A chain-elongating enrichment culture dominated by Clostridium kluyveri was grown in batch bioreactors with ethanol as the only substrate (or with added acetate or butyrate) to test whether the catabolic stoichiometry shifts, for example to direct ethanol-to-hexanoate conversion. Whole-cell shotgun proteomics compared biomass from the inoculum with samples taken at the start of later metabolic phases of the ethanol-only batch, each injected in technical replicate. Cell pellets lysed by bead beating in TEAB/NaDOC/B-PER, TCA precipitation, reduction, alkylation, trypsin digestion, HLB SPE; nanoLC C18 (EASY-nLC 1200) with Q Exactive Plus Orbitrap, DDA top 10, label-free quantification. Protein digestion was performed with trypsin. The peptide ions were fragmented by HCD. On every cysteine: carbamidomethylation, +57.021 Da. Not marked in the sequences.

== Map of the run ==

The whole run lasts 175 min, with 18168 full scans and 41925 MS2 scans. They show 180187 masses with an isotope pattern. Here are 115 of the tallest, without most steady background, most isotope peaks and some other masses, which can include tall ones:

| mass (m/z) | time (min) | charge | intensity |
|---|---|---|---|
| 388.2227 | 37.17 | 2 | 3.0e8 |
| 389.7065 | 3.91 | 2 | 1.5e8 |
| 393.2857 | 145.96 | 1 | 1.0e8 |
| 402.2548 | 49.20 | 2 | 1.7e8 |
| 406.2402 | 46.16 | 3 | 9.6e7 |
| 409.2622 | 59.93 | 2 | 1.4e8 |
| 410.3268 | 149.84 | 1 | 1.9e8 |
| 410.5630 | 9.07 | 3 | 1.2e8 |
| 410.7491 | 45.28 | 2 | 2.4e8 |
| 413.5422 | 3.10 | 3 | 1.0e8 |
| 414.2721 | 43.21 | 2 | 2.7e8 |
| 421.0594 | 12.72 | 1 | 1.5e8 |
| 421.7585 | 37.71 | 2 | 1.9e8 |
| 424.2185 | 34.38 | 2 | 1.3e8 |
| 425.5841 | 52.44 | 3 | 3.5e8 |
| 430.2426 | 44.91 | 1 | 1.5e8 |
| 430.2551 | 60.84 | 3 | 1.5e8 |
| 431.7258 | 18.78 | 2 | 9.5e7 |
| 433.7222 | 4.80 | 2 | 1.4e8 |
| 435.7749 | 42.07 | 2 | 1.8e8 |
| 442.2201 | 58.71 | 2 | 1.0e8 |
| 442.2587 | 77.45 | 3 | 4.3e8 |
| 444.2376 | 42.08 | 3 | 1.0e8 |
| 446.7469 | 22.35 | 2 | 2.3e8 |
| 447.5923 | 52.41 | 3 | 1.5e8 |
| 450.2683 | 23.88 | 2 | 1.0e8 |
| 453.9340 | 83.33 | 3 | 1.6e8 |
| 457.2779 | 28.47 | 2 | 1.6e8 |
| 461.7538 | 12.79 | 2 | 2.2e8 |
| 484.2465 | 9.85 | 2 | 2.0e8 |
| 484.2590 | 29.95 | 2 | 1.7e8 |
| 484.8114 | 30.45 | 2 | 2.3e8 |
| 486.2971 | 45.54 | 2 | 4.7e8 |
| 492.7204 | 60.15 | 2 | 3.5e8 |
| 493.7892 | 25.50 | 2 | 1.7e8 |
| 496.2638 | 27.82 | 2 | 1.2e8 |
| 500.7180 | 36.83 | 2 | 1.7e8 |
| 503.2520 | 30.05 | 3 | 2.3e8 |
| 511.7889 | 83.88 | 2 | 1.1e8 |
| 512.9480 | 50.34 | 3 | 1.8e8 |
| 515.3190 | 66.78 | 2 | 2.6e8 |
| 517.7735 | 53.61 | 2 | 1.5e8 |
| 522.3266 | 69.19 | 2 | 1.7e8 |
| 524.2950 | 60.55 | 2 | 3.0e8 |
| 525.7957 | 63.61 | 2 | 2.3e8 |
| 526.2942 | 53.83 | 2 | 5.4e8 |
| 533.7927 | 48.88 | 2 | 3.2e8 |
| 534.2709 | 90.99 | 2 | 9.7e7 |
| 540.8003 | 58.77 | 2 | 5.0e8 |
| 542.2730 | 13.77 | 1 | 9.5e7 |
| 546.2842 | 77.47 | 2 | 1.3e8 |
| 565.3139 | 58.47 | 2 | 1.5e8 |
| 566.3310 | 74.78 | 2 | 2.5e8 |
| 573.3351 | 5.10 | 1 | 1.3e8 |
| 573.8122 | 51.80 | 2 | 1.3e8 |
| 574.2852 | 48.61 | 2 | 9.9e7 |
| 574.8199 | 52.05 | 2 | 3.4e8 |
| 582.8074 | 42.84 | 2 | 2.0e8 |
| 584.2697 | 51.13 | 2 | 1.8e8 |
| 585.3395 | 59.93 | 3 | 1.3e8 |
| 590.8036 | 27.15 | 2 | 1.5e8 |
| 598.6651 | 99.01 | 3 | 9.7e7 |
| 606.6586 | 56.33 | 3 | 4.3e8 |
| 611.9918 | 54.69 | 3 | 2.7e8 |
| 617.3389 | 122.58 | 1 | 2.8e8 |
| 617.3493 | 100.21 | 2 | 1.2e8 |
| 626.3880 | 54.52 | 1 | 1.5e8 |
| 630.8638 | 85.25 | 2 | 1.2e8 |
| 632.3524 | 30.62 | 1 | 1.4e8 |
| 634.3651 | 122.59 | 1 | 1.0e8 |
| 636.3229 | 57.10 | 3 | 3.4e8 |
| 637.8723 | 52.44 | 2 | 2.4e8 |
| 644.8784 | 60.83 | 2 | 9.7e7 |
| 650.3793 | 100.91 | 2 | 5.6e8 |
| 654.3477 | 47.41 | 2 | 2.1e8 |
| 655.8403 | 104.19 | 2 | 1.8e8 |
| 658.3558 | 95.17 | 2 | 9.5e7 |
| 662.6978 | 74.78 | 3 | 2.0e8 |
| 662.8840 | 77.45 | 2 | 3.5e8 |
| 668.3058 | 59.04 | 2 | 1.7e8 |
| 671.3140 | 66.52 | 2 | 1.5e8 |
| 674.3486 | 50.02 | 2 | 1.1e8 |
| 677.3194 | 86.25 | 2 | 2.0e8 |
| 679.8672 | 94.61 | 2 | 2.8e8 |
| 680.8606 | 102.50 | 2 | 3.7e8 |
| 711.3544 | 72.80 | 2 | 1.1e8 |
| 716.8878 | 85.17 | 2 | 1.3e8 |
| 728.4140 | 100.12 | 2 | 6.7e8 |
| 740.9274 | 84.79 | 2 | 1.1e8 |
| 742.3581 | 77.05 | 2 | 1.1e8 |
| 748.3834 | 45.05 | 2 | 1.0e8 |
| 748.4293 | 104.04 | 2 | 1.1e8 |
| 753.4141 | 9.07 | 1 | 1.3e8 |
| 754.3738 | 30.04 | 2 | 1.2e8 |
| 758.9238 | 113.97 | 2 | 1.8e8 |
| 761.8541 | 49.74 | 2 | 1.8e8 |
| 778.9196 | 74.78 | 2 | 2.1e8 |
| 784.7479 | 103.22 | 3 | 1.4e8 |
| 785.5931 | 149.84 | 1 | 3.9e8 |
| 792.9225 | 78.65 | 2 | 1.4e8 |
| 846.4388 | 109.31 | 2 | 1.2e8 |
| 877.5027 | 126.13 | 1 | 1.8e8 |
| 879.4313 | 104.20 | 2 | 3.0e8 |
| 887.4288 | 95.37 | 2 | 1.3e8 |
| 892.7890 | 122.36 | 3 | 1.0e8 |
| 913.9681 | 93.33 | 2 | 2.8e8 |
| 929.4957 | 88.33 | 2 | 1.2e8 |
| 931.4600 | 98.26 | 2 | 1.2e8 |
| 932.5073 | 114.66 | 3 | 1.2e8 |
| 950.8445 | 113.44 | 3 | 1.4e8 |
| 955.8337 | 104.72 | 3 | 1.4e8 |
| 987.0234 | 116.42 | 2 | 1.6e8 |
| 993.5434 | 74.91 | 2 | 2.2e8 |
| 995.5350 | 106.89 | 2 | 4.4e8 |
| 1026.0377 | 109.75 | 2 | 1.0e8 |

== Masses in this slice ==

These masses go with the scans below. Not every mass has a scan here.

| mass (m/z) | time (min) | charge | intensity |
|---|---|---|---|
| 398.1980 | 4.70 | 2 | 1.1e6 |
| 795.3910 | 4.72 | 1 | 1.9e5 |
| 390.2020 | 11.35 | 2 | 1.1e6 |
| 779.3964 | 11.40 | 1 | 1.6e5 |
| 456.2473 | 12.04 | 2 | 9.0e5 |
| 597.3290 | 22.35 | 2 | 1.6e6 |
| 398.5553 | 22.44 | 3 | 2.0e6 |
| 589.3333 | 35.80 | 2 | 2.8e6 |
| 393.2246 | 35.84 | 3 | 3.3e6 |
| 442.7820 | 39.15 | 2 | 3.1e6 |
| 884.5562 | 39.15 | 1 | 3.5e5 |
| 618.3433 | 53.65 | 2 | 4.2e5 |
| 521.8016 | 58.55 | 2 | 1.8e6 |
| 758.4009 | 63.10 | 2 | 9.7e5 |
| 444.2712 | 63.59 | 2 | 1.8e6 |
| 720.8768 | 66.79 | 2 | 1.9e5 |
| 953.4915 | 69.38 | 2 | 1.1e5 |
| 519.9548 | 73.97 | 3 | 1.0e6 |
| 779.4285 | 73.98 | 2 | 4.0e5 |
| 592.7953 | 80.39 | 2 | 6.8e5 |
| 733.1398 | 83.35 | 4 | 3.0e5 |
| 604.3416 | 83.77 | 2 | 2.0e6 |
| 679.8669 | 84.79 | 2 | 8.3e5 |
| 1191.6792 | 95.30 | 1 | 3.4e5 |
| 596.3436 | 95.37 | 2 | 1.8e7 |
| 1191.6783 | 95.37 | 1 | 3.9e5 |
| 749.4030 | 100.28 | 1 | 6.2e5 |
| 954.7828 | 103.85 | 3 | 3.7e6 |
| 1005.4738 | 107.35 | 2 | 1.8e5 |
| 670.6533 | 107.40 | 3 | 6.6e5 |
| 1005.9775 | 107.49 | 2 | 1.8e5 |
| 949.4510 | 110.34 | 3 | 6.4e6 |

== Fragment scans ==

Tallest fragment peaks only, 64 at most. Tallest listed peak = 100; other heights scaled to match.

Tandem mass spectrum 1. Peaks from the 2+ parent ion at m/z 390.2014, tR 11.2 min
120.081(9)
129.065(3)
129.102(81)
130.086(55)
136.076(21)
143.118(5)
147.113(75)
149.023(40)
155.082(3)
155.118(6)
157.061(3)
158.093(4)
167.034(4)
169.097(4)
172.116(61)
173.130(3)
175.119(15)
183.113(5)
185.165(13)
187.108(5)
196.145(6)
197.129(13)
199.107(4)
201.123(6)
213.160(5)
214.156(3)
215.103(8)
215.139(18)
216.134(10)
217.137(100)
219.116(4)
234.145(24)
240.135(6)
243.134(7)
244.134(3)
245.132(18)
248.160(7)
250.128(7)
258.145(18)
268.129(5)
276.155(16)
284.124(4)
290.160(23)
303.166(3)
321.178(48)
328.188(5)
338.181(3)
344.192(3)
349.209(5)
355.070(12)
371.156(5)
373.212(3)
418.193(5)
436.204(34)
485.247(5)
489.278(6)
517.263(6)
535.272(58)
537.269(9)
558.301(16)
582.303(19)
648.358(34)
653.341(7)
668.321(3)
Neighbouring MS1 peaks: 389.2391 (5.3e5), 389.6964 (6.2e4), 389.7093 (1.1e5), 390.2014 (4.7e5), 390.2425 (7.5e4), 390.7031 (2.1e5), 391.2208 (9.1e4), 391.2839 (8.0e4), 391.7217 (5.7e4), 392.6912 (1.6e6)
Call: MLVDSSK
Certainty: 99%
Runners-up: nothing close
Peak assignments: 147.113 is y1 +K; 234.145 is y2 +S; 321.178 is y3 +S; 436.204 is y4 +D; 535.272 is y5 +V; 648.358 is y6 +L; 245.132 is b2 +ML; 129.102 is y1-H2O; 130.086 is y1-NH3; 216.134 is y2-H2O; 303.166 is y3-H2O; 418.193 is y4-H2O; 517.263 is y5-H2O; 217.137 is a2; 185.165 is int. LV-CO; 187.108 is int. VD-CO; 213.160 is int. LV; 215.103 is int. VD; 328.188 is int. LVD

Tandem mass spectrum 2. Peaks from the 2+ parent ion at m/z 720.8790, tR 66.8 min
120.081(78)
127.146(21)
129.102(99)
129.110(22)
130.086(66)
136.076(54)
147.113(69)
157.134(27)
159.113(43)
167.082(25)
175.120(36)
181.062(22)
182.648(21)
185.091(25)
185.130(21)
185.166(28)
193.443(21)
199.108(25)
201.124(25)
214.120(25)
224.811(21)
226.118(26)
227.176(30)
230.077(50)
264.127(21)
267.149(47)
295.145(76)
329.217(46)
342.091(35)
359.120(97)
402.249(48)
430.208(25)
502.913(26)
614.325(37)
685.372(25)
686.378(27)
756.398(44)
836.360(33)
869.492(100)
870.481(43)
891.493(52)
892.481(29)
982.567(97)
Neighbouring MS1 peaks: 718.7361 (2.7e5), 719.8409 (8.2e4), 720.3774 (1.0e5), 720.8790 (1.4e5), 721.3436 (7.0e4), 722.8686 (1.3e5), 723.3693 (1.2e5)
Call: DNEVIIAAPDVQR at M+1
Certainty: 99%
Runners-up: nothing close
Peak assignments: 175.120 is y1 +R; 402.249 is y3 +VQ; 614.325 is y5 +PD; 685.372 is y6 +A; 756.398 is y7 +A; 869.492 is y8 +I; 982.567 is y9 +I; 230.077 is b2 +DN; 359.120 is b3 +E; 342.091 is b3-NH3; 686.378 is y6 iso1

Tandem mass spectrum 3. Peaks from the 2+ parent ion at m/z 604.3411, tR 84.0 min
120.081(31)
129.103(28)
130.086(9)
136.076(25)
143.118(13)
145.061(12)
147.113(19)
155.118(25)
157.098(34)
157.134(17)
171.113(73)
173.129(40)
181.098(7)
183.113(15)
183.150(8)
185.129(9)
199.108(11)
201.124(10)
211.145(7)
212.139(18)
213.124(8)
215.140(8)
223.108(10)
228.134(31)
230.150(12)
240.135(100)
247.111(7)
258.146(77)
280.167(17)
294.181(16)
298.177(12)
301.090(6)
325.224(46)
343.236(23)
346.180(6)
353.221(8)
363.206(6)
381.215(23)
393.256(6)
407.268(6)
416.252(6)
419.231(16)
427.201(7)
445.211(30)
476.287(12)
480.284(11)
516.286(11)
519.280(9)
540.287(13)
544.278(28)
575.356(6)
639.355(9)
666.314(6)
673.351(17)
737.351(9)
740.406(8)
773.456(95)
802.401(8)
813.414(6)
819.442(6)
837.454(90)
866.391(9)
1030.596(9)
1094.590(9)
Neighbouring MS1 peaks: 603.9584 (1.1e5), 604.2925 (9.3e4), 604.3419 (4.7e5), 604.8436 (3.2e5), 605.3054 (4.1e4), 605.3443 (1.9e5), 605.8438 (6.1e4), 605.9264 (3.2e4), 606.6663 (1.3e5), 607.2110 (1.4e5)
Call: IGSIPTVM[Oxidation]VFK
Certainty: 99%
Runners-up: nothing close
Peak assignments: 147.113 is y1 +K; 294.181 is y2 +F; 393.256 is y3 +V; 540.287 is y4 +M[Oxidation]; 639.355 is y5 +V; 740.406 is y6 +T; 837.454 is y7 +P; 419.231 is y7 2+; 1094.590 is y10 +GSI; 171.113 is b2 +IG; 258.146 is b3 +S; 129.103 is y1-H2O; 130.086 is y1-NH3; 476.287 is y4-CH4SO; 575.356 is y5-CH4SO; 773.456 is y7-CH4SO; 819.442 is y7-H2O; 1030.596 is y10-CH4SO; 240.135 is b3-H2O; 353.221 is b4-H2O; 143.118 is a2; 230.150 is a3; 145.061 is int. GS; 173.129 is int. SI-CO; 181.098 is int. PT-H2O; 183.113 is int. SI-H2O; 183.150 is int. IP-CO; 199.108 is int. PT; 201.124 is int. SI; 211.145 is int. IP; 247.111 is int. VM[Oxidation]; 280.167 is int. SIP-H2O; 298.177 is int. SIP; 346.180 is int. VM[Oxidation]V; 445.211 is int. PTVM[Oxidation]; 544.278 is int. PTVM[Oxidation]V; 120.081 is immonium F

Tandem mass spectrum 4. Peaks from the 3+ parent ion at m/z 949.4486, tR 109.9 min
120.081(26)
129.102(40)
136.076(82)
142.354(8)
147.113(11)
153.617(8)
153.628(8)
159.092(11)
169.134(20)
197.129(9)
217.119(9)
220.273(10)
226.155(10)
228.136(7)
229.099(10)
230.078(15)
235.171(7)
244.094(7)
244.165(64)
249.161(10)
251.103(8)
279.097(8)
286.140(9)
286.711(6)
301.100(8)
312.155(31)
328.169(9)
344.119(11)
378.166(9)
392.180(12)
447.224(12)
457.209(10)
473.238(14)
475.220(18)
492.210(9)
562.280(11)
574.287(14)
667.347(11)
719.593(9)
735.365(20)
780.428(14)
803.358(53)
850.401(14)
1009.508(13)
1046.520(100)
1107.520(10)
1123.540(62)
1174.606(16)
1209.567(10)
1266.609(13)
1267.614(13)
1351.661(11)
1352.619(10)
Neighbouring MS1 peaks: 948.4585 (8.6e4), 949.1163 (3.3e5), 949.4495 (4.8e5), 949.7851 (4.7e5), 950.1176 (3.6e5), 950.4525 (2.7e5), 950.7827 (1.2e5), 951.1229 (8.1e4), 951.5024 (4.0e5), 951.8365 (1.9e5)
Call: KLYDFINDNPMVEGYPVDYVNDPK at M+1
Certainty: 99%
Runners-up: nothing close
Peak assignments: 147.113 is y1 +K; 244.165 is y2 +P; 473.238 is y4 +ND; 735.365 is y6 +YV; 850.401 is y7 +D; 1046.520 is y9 +PV; 1209.567 is y10 +Y; 1266.609 is y11 +G; 667.347 is b5; 780.428 is b6 +I; 1009.508 is b8 +ND; 1123.540 is b9 +N; 562.280 is b9 2+; 1351.661 is b11 +PM; 129.102 is y1-H2O; 226.155 is y2-H2O; 169.134 is int. PV-CO; 197.129 is int. PV; 228.136 is int. IN; 229.099 is int. PM; 230.078 is int. ND; 251.103 is int. YD-CO; 279.097 is int. YD; 286.140 is int. VEG; 312.155 is int. PVD; 328.169 is int. PMV; 344.119 is int. NDN; 378.166 is int. VDY; 392.180 is int. LYD; 457.209 is int. INDN; 475.220 is int. YPVD; 492.210 is int. DYVN; 574.287 is int. PVDYV; 120.081 is immonium F; 136.076 is immonium Y; 1267.614 is y11 iso1

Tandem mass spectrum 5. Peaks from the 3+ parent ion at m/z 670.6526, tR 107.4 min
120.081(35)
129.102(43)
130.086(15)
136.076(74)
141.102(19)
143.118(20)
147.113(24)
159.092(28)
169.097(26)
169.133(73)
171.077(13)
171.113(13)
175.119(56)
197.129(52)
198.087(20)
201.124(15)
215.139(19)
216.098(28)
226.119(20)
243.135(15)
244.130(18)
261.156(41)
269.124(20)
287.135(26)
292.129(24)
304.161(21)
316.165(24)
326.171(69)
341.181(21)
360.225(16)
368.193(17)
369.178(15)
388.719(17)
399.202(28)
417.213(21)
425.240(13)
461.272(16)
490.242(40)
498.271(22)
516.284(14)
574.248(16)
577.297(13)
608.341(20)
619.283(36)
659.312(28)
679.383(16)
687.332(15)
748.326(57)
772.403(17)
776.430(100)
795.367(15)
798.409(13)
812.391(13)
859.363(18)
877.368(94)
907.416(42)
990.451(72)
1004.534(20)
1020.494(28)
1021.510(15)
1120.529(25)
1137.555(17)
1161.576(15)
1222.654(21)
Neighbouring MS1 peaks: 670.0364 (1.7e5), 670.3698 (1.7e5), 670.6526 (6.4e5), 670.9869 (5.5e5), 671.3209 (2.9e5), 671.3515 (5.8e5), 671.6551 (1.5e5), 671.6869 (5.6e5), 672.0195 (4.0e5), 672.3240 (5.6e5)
Call: NTDKDIYGIIEEEWER
Certainty: 99%
Runners-up: nothing close
Peak assignments: 175.119 is y1 +R; 304.161 is y2 +E; 490.242 is y3 +W; 619.283 is y4 +E; 748.326 is y5 +E; 877.368 is y6 +E; 990.451 is y7 +I; 216.098 is b2 +NT; 574.248 is b5 +DKD; 687.332 is b6 +I; 907.416 is b8 +YG; 1020.494 is b9 +I; 287.135 is y2-NH3; 859.363 is y6-H2O; 198.087 is b2-H2O; 136.076 is immonium Y; 159.092 is immonium W

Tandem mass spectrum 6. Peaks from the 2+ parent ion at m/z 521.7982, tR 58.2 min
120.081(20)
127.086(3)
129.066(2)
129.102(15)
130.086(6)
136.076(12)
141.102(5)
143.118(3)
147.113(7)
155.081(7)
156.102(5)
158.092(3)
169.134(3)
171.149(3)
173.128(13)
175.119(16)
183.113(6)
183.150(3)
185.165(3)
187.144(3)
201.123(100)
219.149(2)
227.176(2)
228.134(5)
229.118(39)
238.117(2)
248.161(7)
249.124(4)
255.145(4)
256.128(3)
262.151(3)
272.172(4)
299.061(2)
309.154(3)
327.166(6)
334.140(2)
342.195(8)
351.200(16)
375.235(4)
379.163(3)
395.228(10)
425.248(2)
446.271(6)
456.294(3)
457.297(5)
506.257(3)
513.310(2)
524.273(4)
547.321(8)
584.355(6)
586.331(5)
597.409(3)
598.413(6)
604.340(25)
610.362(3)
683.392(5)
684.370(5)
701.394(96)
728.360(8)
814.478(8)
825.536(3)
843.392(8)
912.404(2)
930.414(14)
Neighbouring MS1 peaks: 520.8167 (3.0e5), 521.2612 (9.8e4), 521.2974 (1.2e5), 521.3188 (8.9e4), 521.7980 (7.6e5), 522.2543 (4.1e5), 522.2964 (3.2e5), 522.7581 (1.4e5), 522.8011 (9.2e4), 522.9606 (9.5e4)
Call: DILPGTAISR
Certainty: 99%
Runners-up: nothing close
Peak assignments: 175.119 is y1 +R; 262.151 is y2 +S; 375.235 is y3 +I; 446.271 is y4 +A; 547.321 is y5 +T; 604.340 is y6 +G; 701.394 is y7 +P; 351.200 is y7 2+; 814.478 is y8 +L; 229.118 is b2 +DI; 158.092 is y1-NH3; 586.331 is y6-H2O; 684.370 is y7-NH3; 342.195 is y7-H2O 2+; 201.123 is a2; 127.086 is int. PG-CO; 155.081 is int. PG; 227.176 is int. IL; 238.117 is int. PGT-H2O; 256.128 is int. PGT; 327.166 is int. PGTA

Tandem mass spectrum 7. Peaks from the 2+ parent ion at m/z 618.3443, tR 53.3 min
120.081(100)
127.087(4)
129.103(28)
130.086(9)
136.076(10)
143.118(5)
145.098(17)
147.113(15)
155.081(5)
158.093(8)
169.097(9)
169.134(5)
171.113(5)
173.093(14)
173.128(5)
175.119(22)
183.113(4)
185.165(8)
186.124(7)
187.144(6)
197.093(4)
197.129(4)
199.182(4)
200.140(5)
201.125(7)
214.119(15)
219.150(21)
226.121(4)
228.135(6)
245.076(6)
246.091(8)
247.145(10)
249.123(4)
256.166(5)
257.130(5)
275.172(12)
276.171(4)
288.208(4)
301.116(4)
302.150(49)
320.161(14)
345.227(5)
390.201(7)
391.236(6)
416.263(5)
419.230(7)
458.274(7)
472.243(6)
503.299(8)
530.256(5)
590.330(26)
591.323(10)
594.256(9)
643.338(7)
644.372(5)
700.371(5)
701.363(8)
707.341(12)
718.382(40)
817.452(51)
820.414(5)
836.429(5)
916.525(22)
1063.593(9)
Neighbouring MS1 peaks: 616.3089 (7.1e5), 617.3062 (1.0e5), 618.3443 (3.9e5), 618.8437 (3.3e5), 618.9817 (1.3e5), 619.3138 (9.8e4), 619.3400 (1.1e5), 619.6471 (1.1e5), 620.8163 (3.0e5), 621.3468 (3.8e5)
Call: ATFVVQSSAGLR
Certainty: 90%
Runners-up: nothing close
Peak assignments: 175.119 is y1 +R; 288.208 is y2 +L; 345.227 is y3 +G; 416.263 is y4 +A; 503.299 is y5 +S; 590.330 is y6 +S; 718.382 is y7 +Q; 817.452 is y8 +V; 916.525 is y9 +V; 1063.593 is y10 +F; 173.093 is b2 +AT; 320.161 is b3 +F; 419.230 is b4 +V; 820.414 is b8; 158.093 is y1-NH3; 700.371 is y7-H2O; 701.363 is y7-NH3; 155.081 is b2-H2O; 302.150 is b3-H2O; 145.098 is a2; 391.236 is a4; 143.118 is int. GL-CO; 171.113 is int. GL; 200.140 is int. VQ-CO; 219.150 is int. FV-CO; 228.135 is int. VQ; 247.145 is int. FV; 249.123 is int. TF; 120.081 is immonium F

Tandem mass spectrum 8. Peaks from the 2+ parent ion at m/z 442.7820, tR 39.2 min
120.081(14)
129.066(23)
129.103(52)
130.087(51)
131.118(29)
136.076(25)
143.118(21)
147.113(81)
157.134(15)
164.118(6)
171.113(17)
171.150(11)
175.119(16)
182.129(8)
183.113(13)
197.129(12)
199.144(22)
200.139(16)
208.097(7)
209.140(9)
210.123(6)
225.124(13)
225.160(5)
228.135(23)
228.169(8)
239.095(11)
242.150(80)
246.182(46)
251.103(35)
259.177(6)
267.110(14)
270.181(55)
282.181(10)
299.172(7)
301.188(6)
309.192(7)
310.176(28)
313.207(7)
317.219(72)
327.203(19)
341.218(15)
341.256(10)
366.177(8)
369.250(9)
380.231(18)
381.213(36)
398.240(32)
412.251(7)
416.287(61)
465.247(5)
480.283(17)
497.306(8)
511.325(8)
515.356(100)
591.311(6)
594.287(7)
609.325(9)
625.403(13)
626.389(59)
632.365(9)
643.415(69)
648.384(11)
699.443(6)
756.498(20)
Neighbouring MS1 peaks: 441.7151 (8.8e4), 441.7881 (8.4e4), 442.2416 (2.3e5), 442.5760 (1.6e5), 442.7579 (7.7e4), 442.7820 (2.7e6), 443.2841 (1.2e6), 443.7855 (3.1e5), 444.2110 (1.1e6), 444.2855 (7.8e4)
Call: GALQVVAVK
Certainty: 99%
Runners-up: nothing close
Peak assignments: 147.113 is y1 +K; 246.182 is y2 +V; 317.219 is y3 +A; 416.287 is y4 +V; 515.356 is y5 +V; 643.415 is y6 +Q; 756.498 is y7 +L; 129.066 is b2 +GA; 242.150 is b3 +L; 129.103 is y1-H2O; 130.087 is y1-NH3; 228.169 is y2-H2O; 626.389 is y6-NH3; 143.118 is int. VA-CO; 171.113 is int. VA; 171.150 is int. VV-CO; 199.144 is int. VV; 200.139 is int. QV-CO; 228.135 is int. QV; 270.181 is int. VVA; 327.203 is int. QVV; 341.218 is int. LQV; 369.250 is int. VVAV; 398.240 is int. QVVA

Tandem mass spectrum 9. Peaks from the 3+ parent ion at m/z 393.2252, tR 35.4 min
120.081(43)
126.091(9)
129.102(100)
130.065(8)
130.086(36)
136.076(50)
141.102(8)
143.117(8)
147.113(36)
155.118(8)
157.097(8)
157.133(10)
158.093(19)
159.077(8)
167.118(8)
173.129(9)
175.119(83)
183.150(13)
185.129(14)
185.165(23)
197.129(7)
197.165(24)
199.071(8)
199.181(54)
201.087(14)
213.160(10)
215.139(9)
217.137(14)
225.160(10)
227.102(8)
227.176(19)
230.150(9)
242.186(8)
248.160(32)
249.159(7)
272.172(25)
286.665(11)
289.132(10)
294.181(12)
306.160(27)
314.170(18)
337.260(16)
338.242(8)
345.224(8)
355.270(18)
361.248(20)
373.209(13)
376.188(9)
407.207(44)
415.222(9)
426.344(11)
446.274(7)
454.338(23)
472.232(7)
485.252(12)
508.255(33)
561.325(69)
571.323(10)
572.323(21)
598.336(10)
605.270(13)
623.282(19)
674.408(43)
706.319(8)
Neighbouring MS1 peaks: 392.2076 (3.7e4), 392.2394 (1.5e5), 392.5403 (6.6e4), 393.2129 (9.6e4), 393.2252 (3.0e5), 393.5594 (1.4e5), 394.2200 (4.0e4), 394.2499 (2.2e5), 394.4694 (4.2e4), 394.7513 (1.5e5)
Call: KLLVTDTTMR
Certainty: 99%
Runners-up: nothing close
Peak assignments: 175.119 is y1 +R; 306.160 is y2 +M; 407.207 is y3 +T; 508.255 is y4 +T; 623.282 is y5 +D; 242.186 is b2 +KL; 355.270 is b3 +L; 454.338 is b4 +V; 158.093 is y1-NH3; 289.132 is y2-NH3; 605.270 is y5-H2O; 706.319 is y6-H2O; 225.160 is b2-NH3; 337.260 is b3-H2O; 338.242 is b3-NH3; 426.344 is a4

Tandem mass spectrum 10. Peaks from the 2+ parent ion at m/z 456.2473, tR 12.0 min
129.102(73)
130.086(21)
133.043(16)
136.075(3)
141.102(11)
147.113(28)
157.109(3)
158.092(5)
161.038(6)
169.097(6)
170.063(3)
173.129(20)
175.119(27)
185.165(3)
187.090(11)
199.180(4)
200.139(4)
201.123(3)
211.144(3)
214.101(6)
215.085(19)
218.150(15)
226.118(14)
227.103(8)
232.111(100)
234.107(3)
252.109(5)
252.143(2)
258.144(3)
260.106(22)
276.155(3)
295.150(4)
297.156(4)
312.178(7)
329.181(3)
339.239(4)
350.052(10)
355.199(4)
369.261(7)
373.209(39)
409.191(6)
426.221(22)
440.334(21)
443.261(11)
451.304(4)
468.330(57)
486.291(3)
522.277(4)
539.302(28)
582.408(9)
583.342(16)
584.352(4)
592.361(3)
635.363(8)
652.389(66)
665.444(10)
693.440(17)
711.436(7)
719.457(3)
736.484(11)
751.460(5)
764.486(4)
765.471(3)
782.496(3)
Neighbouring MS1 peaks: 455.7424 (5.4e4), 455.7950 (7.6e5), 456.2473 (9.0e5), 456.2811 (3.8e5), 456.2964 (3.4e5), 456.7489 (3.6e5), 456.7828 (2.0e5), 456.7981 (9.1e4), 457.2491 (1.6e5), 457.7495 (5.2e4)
Call: CVLINHR
Certainty: 99%
Runners-up: nothing close
Peak assignments: 175.119 is y1 +R; 312.178 is y2 +H; 426.221 is y3 +N; 539.302 is y4 +I; 652.389 is y5 +L; 751.460 is y6 +V; 260.106 is b2 +CV; 157.109 is y1-H2O; 158.092 is y1-NH3; 295.150 is y2-NH3; 409.191 is y3-NH3; 522.277 is y4-NH3; 635.363 is y5-NH3; 133.043 is a1; 232.111 is a2
Probable second peptide in the scan: SLKPLPEK (2+, m/z 456.28): 147.113 is y1; 201.123 is b2; 276.155 is y2; 373.209 is y3; 486.291 is y4; 583.342 is y5; 711.436 is y6

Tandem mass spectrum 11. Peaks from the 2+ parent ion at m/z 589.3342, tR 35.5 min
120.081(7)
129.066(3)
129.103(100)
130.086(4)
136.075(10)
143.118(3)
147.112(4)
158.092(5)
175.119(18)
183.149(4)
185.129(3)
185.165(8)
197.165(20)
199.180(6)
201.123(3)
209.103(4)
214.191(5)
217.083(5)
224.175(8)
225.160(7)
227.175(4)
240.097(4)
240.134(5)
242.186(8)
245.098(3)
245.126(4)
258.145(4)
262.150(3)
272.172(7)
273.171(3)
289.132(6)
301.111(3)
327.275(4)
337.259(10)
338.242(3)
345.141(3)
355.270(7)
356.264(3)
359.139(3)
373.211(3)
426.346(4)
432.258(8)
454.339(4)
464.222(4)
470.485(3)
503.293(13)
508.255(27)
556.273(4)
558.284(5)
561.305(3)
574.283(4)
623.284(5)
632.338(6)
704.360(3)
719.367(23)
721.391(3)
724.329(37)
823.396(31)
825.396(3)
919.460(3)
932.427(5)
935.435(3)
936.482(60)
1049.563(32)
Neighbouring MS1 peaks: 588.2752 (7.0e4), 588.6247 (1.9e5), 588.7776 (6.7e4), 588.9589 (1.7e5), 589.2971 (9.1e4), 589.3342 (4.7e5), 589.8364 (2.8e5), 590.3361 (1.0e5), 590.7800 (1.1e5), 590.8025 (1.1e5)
The same neutral mass as scan 9, in a different charge state and at about the same time. Recurring here: scan 9's b2, b3, b4, y1, y4 and y5.
Call: KLLVTDTTMR
Certainty: 99%
Runners-up: nothing close
Peak assignments: 175.119 is y1 +R; 508.255 is y4 +TTM; 623.284 is y5 +D; 724.329 is y6 +T; 823.396 is y7 +V; 936.482 is y8 +L; 1049.563 is y9 +L; 242.186 is b2 +KL; 355.270 is b3 +L; 454.339 is b4 +V; 158.092 is y1-NH3; 289.132 is y2-NH3; 919.460 is y8-NH3; 224.175 is b2-H2O; 225.160 is b2-NH3; 337.259 is b3-H2O; 338.242 is b3-NH3; 214.191 is a2; 327.275 is a3; 426.346 is a4; 199.180 is int. LL-CO; 201.123 is int. VT; 217.083 is int. TD; 227.175 is int. LL
Probable second peptide in the scan: KETNTPM[Oxidation]NISEAGISR (3+, m/z 588.62): 258.145 is b2; 262.150 is y2; 432.258 is y4; 503.293 is y5; 574.283 is b5; 632.338 is y6; 719.367 is y7

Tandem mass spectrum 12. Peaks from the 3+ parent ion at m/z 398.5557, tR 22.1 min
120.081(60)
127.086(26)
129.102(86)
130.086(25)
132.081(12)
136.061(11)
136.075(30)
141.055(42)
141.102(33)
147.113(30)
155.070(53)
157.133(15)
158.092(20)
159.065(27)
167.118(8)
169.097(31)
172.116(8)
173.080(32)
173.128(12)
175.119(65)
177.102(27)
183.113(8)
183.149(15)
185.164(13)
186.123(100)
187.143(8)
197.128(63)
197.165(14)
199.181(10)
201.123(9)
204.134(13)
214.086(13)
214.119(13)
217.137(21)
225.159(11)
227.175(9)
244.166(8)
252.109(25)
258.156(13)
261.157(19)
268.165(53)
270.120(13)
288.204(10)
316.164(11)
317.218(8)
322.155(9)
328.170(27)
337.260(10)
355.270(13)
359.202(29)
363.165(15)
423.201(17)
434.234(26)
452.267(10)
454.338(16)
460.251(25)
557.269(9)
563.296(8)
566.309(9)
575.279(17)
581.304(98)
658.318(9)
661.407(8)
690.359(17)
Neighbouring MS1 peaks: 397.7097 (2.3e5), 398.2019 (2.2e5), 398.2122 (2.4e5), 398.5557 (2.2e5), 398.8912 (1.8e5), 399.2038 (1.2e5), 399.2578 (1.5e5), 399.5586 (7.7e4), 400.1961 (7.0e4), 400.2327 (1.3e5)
Against scan 11, this peptide measures about 15.99 Da heavier. Recurring here: that scan's b3, b4 and y1.
Call: KLLVTDTTM[Oxidation]R
Certainty: 90%
Runners-up: nothing close
Peak assignments: 175.119 is y1 +R; 322.155 is y2 +M[Oxidation]; 423.201 is y3 +T; 355.270 is b3 +KLL; 454.338 is b4 +V; 158.092 is y1-NH3; 258.156 is y2-CH4SO; 359.202 is y3-CH4SO; 460.251 is y4-CH4SO; 575.279 is y5-CH4SO; 225.159 is b2-NH3; 337.260 is b3-H2O

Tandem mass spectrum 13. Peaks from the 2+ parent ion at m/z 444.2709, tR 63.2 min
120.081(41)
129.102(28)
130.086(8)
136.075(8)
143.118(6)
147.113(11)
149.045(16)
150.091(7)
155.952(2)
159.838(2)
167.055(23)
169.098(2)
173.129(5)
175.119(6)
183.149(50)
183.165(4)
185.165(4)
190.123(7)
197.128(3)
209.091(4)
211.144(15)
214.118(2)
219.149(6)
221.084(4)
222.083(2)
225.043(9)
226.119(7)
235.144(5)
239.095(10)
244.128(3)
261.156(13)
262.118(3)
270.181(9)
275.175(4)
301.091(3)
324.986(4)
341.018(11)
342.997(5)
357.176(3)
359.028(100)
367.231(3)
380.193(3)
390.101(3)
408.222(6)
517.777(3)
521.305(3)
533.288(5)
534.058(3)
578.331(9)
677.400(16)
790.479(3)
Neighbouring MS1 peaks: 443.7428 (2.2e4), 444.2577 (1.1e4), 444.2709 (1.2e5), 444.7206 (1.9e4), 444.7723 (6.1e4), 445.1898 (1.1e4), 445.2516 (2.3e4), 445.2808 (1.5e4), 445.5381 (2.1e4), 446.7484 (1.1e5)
Call: PIVGLFNK
Certainty: 99%
Runners-up: nothing close
Peak assignments: 147.113 is y1 +K; 261.156 is y2 +N; 408.222 is y3 +F; 521.305 is y4 +L; 578.331 is y5 +G; 677.400 is y6 +V; 790.479 is y7 +I; 211.144 is b2 +PI; 367.231 is b4 +VG; 129.102 is y1-H2O; 130.086 is y1-NH3; 244.128 is y2-NH3; 183.149 is a2; 270.181 is int. IVG; 120.081 is immonium F

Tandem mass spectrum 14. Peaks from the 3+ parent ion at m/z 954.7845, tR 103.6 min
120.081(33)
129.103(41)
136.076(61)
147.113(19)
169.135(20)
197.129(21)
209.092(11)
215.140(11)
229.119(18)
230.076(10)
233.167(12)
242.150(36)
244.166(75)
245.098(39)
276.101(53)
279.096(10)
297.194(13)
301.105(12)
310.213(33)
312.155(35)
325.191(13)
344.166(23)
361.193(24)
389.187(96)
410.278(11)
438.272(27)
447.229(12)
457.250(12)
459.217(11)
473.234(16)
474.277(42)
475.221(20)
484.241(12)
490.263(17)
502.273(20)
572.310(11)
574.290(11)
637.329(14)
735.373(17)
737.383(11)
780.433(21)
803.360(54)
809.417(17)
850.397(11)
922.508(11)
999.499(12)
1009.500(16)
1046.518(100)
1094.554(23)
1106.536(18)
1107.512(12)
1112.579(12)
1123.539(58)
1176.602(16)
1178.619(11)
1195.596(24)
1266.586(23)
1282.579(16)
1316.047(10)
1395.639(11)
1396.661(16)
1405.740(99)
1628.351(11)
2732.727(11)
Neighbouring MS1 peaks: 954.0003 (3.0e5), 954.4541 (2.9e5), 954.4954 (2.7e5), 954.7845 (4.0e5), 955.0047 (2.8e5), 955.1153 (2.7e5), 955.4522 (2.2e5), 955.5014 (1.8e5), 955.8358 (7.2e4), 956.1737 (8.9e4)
Call: KLYDFINDNPM[Oxidation]VEGYPVDYVNDPK at M+1
Certainty: 99%
Runners-up: nothing close
Peak assignments: 147.113 is y1 +K; 244.166 is y2 +P; 473.234 is y4 +ND; 572.310 is y5 +V; 735.373 is y6 +Y; 850.397 is y7 +D; 1046.518 is y9 +PV; 1266.586 is y11 +GY; 1395.639 is y12 +E; 780.433 is b6; 1009.500 is b8 +ND; 1123.539 is b9 +N; 129.103 is y1-H2O; 502.273 is b4-H2O; 1106.536 is b9-NH3; 312.155 is int. PVD; 344.166 is int. PM[Oxidation]V; 475.221 is int. YPVD; 574.290 is int. PVDYV; 120.081 is immonium F; 136.076 is immonium Y

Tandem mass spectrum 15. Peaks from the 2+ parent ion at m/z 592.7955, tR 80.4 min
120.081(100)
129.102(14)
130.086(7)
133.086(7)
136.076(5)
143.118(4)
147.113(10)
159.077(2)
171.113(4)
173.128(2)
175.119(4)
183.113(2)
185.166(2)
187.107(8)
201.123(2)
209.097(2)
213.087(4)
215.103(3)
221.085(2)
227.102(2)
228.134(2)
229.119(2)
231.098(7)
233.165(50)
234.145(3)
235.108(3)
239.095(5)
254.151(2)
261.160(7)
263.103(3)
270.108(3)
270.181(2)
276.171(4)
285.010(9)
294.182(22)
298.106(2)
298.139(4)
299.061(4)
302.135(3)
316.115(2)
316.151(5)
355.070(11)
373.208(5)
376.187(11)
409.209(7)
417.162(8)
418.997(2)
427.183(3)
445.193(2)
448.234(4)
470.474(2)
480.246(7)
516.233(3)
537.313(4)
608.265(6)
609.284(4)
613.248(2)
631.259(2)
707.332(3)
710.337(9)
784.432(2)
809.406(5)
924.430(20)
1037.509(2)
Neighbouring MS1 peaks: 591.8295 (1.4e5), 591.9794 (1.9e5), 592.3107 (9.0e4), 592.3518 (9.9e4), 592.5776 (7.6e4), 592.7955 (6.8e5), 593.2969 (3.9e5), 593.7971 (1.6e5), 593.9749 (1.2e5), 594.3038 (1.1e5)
Call: FIDVTEADFK
Certainty: 99%
Runners-up: nothing close
Peak assignments: 147.113 is y1 +K; 294.182 is y2 +F; 409.209 is y3 +D; 480.246 is y4 +A; 609.284 is y5 +E; 710.337 is y6 +T; 809.406 is y7 +V; 924.430 is y8 +D; 1037.509 is y9 +I; 261.160 is b2 +FI; 376.187 is b3 +D; 129.102 is y1-H2O; 130.086 is y1-NH3; 276.171 is y2-H2O; 233.165 is a2; 173.128 is int. VT-CO; 183.113 is int. VT-H2O; 187.107 is int. DV-CO; 201.123 is int. VT; 213.087 is int. TE-H2O; 215.103 is int. DV; 229.119 is int. ID; 231.098 is int. TE; 235.108 is int. DF-CO; 263.103 is int. DF; 298.106 is int. EAD-H2O; 298.139 is int. DVT-H2O; 302.135 is int. TEA; 316.115 is int. EAD; 316.151 is int. DVT; 417.162 is int. TEAD; 445.193 is int. DVTE; 120.081 is immonium F

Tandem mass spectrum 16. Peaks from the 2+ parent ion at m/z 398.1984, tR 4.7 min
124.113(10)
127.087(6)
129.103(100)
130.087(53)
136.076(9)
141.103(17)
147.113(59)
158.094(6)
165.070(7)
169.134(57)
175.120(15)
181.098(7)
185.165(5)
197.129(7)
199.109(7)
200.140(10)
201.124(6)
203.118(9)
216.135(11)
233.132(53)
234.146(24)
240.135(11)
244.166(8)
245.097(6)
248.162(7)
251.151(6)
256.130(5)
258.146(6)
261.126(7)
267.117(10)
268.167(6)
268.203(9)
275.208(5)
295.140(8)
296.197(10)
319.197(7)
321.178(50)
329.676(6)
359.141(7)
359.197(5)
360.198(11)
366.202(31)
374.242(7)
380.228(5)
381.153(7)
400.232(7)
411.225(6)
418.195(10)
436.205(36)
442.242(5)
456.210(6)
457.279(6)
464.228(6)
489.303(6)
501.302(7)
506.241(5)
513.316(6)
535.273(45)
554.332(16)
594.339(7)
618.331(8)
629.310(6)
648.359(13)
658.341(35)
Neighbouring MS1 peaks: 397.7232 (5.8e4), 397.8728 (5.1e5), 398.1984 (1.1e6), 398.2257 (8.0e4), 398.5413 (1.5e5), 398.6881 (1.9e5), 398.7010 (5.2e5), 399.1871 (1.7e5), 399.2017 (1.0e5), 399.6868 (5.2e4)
Against scan 1, the neutral mass is about 15.99 Da heavier. The peaks in common include that scan's y1, y2, y3, y4, y5 and y6. Shifted by that mass: that scan's b2 to 261.126.
Call: M[Oxidation]LVDSSK
Certainty: 99%
Runners-up: nothing close
Peak assignments: 147.113 is y1 +K; 234.146 is y2 +S; 321.178 is y3 +S; 436.205 is y4 +D; 535.273 is y5 +V; 648.359 is y6 +L; 261.126 is b2 +M[Oxidation]L; 360.198 is b3 +V; 129.103 is y1-H2O; 130.087 is y1-NH3; 216.135 is y2-H2O; 418.195 is y4-H2O; 197.129 is b2-CH4SO; 296.197 is b3-CH4SO; 411.225 is b4-CH4SO; 233.132 is a2; 366.202 is parent-CH4SO 2+

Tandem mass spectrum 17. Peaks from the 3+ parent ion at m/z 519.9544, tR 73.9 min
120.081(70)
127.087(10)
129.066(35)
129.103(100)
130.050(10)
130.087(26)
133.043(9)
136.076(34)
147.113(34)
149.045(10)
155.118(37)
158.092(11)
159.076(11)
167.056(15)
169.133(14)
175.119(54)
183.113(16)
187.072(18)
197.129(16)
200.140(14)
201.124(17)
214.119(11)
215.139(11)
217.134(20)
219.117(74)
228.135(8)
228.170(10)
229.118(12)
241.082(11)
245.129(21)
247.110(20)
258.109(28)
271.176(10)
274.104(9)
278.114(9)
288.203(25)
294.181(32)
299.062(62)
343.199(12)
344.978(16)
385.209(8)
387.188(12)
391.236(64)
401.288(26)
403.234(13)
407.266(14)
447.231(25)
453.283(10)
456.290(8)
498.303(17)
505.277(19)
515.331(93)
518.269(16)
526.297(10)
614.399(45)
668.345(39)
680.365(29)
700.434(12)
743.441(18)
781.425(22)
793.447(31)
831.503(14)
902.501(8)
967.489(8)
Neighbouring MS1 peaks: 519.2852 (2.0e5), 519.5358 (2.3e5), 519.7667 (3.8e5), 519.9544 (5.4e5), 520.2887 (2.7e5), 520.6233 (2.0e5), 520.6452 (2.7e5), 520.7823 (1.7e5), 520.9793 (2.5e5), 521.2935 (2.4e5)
Call: VKDLTEEEVNLLR
Certainty: 99%
Runners-up: nothing close
Peak assignments: 175.119 is y1 +R; 288.203 is y2 +L; 401.288 is y3 +L; 515.331 is y4 +N; 614.399 is y5 +V; 743.441 is y6 +E; 228.170 is b2 +VK; 343.199 is b3 +D; 158.092 is y1-NH3; 271.176 is y2-NH3; 498.303 is y4-NH3

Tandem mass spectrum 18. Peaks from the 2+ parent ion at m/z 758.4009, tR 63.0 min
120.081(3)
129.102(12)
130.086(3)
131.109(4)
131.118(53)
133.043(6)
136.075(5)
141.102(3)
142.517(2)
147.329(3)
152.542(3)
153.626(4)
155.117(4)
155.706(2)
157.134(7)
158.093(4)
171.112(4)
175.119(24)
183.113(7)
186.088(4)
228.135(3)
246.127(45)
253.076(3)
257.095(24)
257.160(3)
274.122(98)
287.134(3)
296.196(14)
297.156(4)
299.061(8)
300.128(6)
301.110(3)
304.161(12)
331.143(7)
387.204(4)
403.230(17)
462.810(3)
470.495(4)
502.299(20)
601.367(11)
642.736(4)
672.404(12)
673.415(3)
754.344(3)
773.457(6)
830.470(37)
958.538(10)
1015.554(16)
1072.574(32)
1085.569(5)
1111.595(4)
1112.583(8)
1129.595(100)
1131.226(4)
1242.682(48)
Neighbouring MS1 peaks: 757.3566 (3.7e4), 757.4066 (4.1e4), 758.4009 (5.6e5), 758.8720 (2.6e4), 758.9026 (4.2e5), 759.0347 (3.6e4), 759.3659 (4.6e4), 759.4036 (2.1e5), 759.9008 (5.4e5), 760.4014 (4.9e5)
Call: LCIGGGQGTAVVVER
Certainty: 99%
Runners-up: nothing close
Peak assignments: 175.119 is y1 +R; 304.161 is y2 +E; 403.230 is y3 +V; 502.299 is y4 +V; 601.367 is y5 +V; 672.404 is y6 +A; 773.457 is y7 +T; 830.470 is y8 +G; 958.538 is y9 +Q; 1015.554 is y10 +G; 1072.574 is y11 +G; 1129.595 is y12 +G; 1242.682 is y13 +I; 274.122 is b2 +LC; 387.204 is b3 +I; 158.093 is y1-NH3; 287.134 is y2-NH3; 1111.595 is y12-H2O; 246.127 is a2; 171.112 is int. IG; 186.088 is int. GQ; 228.135 is int. IGG; 300.128 is int. GGGQ; 331.143 is int. CIG; 133.043 is immonium C(cam)

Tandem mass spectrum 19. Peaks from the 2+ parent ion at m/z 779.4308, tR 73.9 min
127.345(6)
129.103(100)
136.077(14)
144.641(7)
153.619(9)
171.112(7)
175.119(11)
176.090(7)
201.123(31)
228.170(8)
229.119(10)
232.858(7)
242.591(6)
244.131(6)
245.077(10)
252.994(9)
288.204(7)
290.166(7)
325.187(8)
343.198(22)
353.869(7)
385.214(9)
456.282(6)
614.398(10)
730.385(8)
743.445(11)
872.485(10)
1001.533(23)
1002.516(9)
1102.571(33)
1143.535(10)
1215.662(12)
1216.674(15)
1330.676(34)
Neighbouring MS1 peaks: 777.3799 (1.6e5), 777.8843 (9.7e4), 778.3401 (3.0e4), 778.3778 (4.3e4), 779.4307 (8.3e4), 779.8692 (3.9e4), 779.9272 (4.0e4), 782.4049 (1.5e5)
The same neutral mass as scan 17, at another charge and at about the same time. Recurring here: that scan's b2, b3, y1, y2, y5 and y6.
Call: VKDLTEEEVNLLR
Certainty: 99%
Runners-up: nothing close
Peak assignments: 175.119 is y1 +R; 288.204 is y2 +L; 614.398 is y5 +VNL; 743.445 is y6 +E; 872.485 is y7 +E; 1001.533 is y8 +E; 1102.571 is y9 +T; 1215.662 is y10 +L; 1330.676 is y11 +D; 228.170 is b2 +VK; 343.198 is b3 +D; 456.282 is b4 +L; 325.187 is b3-H2O; 201.123 is int. DL-CO; 229.119 is int. DL; 244.131 is int. KD; 1216.674 is y10 iso1

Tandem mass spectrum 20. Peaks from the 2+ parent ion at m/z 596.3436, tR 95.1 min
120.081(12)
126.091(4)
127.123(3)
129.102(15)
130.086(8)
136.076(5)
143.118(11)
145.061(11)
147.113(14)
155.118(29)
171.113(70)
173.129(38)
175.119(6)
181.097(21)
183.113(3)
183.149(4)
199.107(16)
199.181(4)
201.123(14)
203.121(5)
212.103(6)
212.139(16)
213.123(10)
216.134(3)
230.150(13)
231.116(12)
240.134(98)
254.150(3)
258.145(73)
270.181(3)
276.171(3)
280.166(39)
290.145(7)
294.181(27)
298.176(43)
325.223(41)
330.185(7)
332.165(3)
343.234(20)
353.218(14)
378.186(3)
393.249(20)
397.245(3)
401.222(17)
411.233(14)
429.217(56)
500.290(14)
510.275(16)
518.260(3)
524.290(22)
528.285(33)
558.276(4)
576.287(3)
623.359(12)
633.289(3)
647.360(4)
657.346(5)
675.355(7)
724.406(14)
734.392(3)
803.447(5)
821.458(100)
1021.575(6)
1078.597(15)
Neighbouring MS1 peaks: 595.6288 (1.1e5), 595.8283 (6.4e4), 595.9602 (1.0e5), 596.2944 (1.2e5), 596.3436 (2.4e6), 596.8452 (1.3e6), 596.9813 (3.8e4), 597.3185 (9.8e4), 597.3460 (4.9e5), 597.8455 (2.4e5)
Against scan 3, the neutral mass is about 15.99 Da lighter. The peaks in common include scan 3's b2, b3, y1, y2 and y3. Shifted by that mass, divided by the ion's charge: scan 3's y4 to 524.290, y5 to 623.359, y6 to 724.406, y7 to 821.458, y7 2+ to 411.233.
Call: IGSIPTVMVFK
Certainty: 99%
Runners-up: nothing close
Peak assignments: 147.113 is y1 +K; 294.181 is y2 +F; 393.249 is y3 +V; 524.290 is y4 +M; 623.359 is y5 +V; 724.406 is y6 +T; 821.458 is y7 +P; 411.233 is y7 2+; 1021.575 is y9 +SI; 1078.597 is y10 +G; 171.113 is b2 +IG; 258.145 is b3 +S; 129.102 is y1-H2O; 130.086 is y1-NH3; 276.171 is y2-H2O; 803.447 is y7-H2O; 240.134 is b3-H2O; 353.218 is b4-H2O; 143.118 is a2; 230.150 is a3; 145.061 is int. GS; 173.129 is int. SI-CO; 181.097 is int. PT-H2O; 183.113 is int. SI-H2O; 199.107 is int. PT; 201.123 is int. SI; 203.121 is int. VM-CO; 231.116 is int. VM; 280.166 is int. SIP-H2O; 298.176 is int. SIP; 330.185 is int. VMV; 332.165 is int. TVM; 378.186 is int. MVF; 429.217 is int. PTVM; 528.285 is int. PTVMV; 675.355 is int. PTVMVF; 120.081 is immonium F

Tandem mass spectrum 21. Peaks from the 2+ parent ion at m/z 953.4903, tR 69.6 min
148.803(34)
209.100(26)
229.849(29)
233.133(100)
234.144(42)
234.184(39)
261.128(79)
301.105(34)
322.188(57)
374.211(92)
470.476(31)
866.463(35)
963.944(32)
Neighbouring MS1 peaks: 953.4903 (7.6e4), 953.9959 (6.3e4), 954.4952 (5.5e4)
Call: M[Oxidation]IIINNPNNPTGTIYSK
Certainty: 90%
Runners-up: nothing close
Peak assignments: 234.144 is y2 +SK; 866.463 is y8; 261.128 is b2 +M[Oxidation]I; 374.211 is b3 +I; 233.133 is a2

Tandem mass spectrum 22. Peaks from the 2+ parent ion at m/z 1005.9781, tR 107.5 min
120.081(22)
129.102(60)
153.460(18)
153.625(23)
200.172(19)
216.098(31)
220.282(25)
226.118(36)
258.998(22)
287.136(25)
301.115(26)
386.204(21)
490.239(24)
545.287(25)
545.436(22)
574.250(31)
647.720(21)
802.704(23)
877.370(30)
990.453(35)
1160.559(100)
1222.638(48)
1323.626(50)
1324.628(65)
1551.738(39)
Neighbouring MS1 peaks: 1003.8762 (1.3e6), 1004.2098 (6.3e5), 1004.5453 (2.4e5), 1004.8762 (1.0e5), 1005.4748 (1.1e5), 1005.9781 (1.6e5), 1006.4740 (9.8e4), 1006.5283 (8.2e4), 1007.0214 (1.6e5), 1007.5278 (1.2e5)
Call: NTDKDIYGIIEEEWER at M+1
Certainty: 99%
Runners-up: nothing close
Peak assignments: 490.239 is y3 +WER; 877.370 is y6 +EEE; 990.453 is y7 +I; 1160.559 is y9 +GI; 1323.626 is y10 +Y; 1551.738 is y12 +DI; 216.098 is b2 +NT; 574.250 is b5 +DKD; 287.136 is y2-NH3; 1324.628 is y10 iso1

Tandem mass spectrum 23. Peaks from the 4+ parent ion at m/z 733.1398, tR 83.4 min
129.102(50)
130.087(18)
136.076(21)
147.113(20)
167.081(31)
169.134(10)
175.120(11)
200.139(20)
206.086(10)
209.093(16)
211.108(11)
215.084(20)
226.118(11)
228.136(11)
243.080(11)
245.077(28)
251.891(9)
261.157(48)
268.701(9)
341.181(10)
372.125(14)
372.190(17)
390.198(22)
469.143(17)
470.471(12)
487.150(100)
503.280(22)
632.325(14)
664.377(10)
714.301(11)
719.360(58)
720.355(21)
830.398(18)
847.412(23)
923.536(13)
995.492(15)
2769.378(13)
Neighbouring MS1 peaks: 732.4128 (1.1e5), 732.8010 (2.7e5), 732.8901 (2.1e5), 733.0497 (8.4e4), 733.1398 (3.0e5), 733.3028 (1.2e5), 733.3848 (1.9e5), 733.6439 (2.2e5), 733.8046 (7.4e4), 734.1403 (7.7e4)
Call: not identified

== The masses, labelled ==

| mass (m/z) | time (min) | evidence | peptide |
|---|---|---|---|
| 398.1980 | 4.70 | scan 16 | M[Oxidation]LVDSSK |
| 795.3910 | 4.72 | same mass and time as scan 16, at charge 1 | M[Oxidation]LVDSSK |
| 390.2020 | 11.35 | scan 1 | MLVDSSK |
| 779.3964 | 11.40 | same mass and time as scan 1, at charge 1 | MLVDSSK |
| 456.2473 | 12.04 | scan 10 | CVLINHR |
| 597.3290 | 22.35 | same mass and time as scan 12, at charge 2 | KLLVTDTTM[Oxidation]R |
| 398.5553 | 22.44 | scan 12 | KLLVTDTTM[Oxidation]R |
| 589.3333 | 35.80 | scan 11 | KLLVTDTTMR |
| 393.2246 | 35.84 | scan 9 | KLLVTDTTMR |
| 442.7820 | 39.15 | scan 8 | GALQVVAVK |
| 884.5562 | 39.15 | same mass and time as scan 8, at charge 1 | GALQVVAVK |
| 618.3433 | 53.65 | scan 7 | ATFVVQSSAGLR |
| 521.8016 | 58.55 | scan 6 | DILPGTAISR |
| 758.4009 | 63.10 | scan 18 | LCIGGGQGTAVVVER |
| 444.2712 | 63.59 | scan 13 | PIVGLFNK |
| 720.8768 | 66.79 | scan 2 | DNEVIIAAPDVQR at M+1 |
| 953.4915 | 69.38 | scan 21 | M[Oxidation]IIINNPNNPTGTIYSK |
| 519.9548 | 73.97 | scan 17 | VKDLTEEEVNLLR |
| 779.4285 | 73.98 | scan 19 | VKDLTEEEVNLLR |
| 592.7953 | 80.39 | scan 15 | FIDVTEADFK |
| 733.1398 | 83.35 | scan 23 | not assigned |
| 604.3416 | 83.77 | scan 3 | IGSIPTVM[Oxidation]VFK |
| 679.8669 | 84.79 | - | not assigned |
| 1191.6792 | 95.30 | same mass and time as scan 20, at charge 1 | IGSIPTVMVFK |
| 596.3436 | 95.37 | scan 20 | IGSIPTVMVFK |
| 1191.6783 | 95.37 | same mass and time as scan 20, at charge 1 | IGSIPTVMVFK |
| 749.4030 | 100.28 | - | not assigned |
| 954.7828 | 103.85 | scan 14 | KLYDFINDNPM[Oxidation]VEGYPVDYVNDPK at M+1 |
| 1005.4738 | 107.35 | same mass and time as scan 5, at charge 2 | NTDKDIYGIIEEEWER |
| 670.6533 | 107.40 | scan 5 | NTDKDIYGIIEEEWER |
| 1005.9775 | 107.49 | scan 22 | NTDKDIYGIIEEEWER at M+1 |
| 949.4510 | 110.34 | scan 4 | KLYDFINDNPMVEGYPVDYVNDPK at M+1 |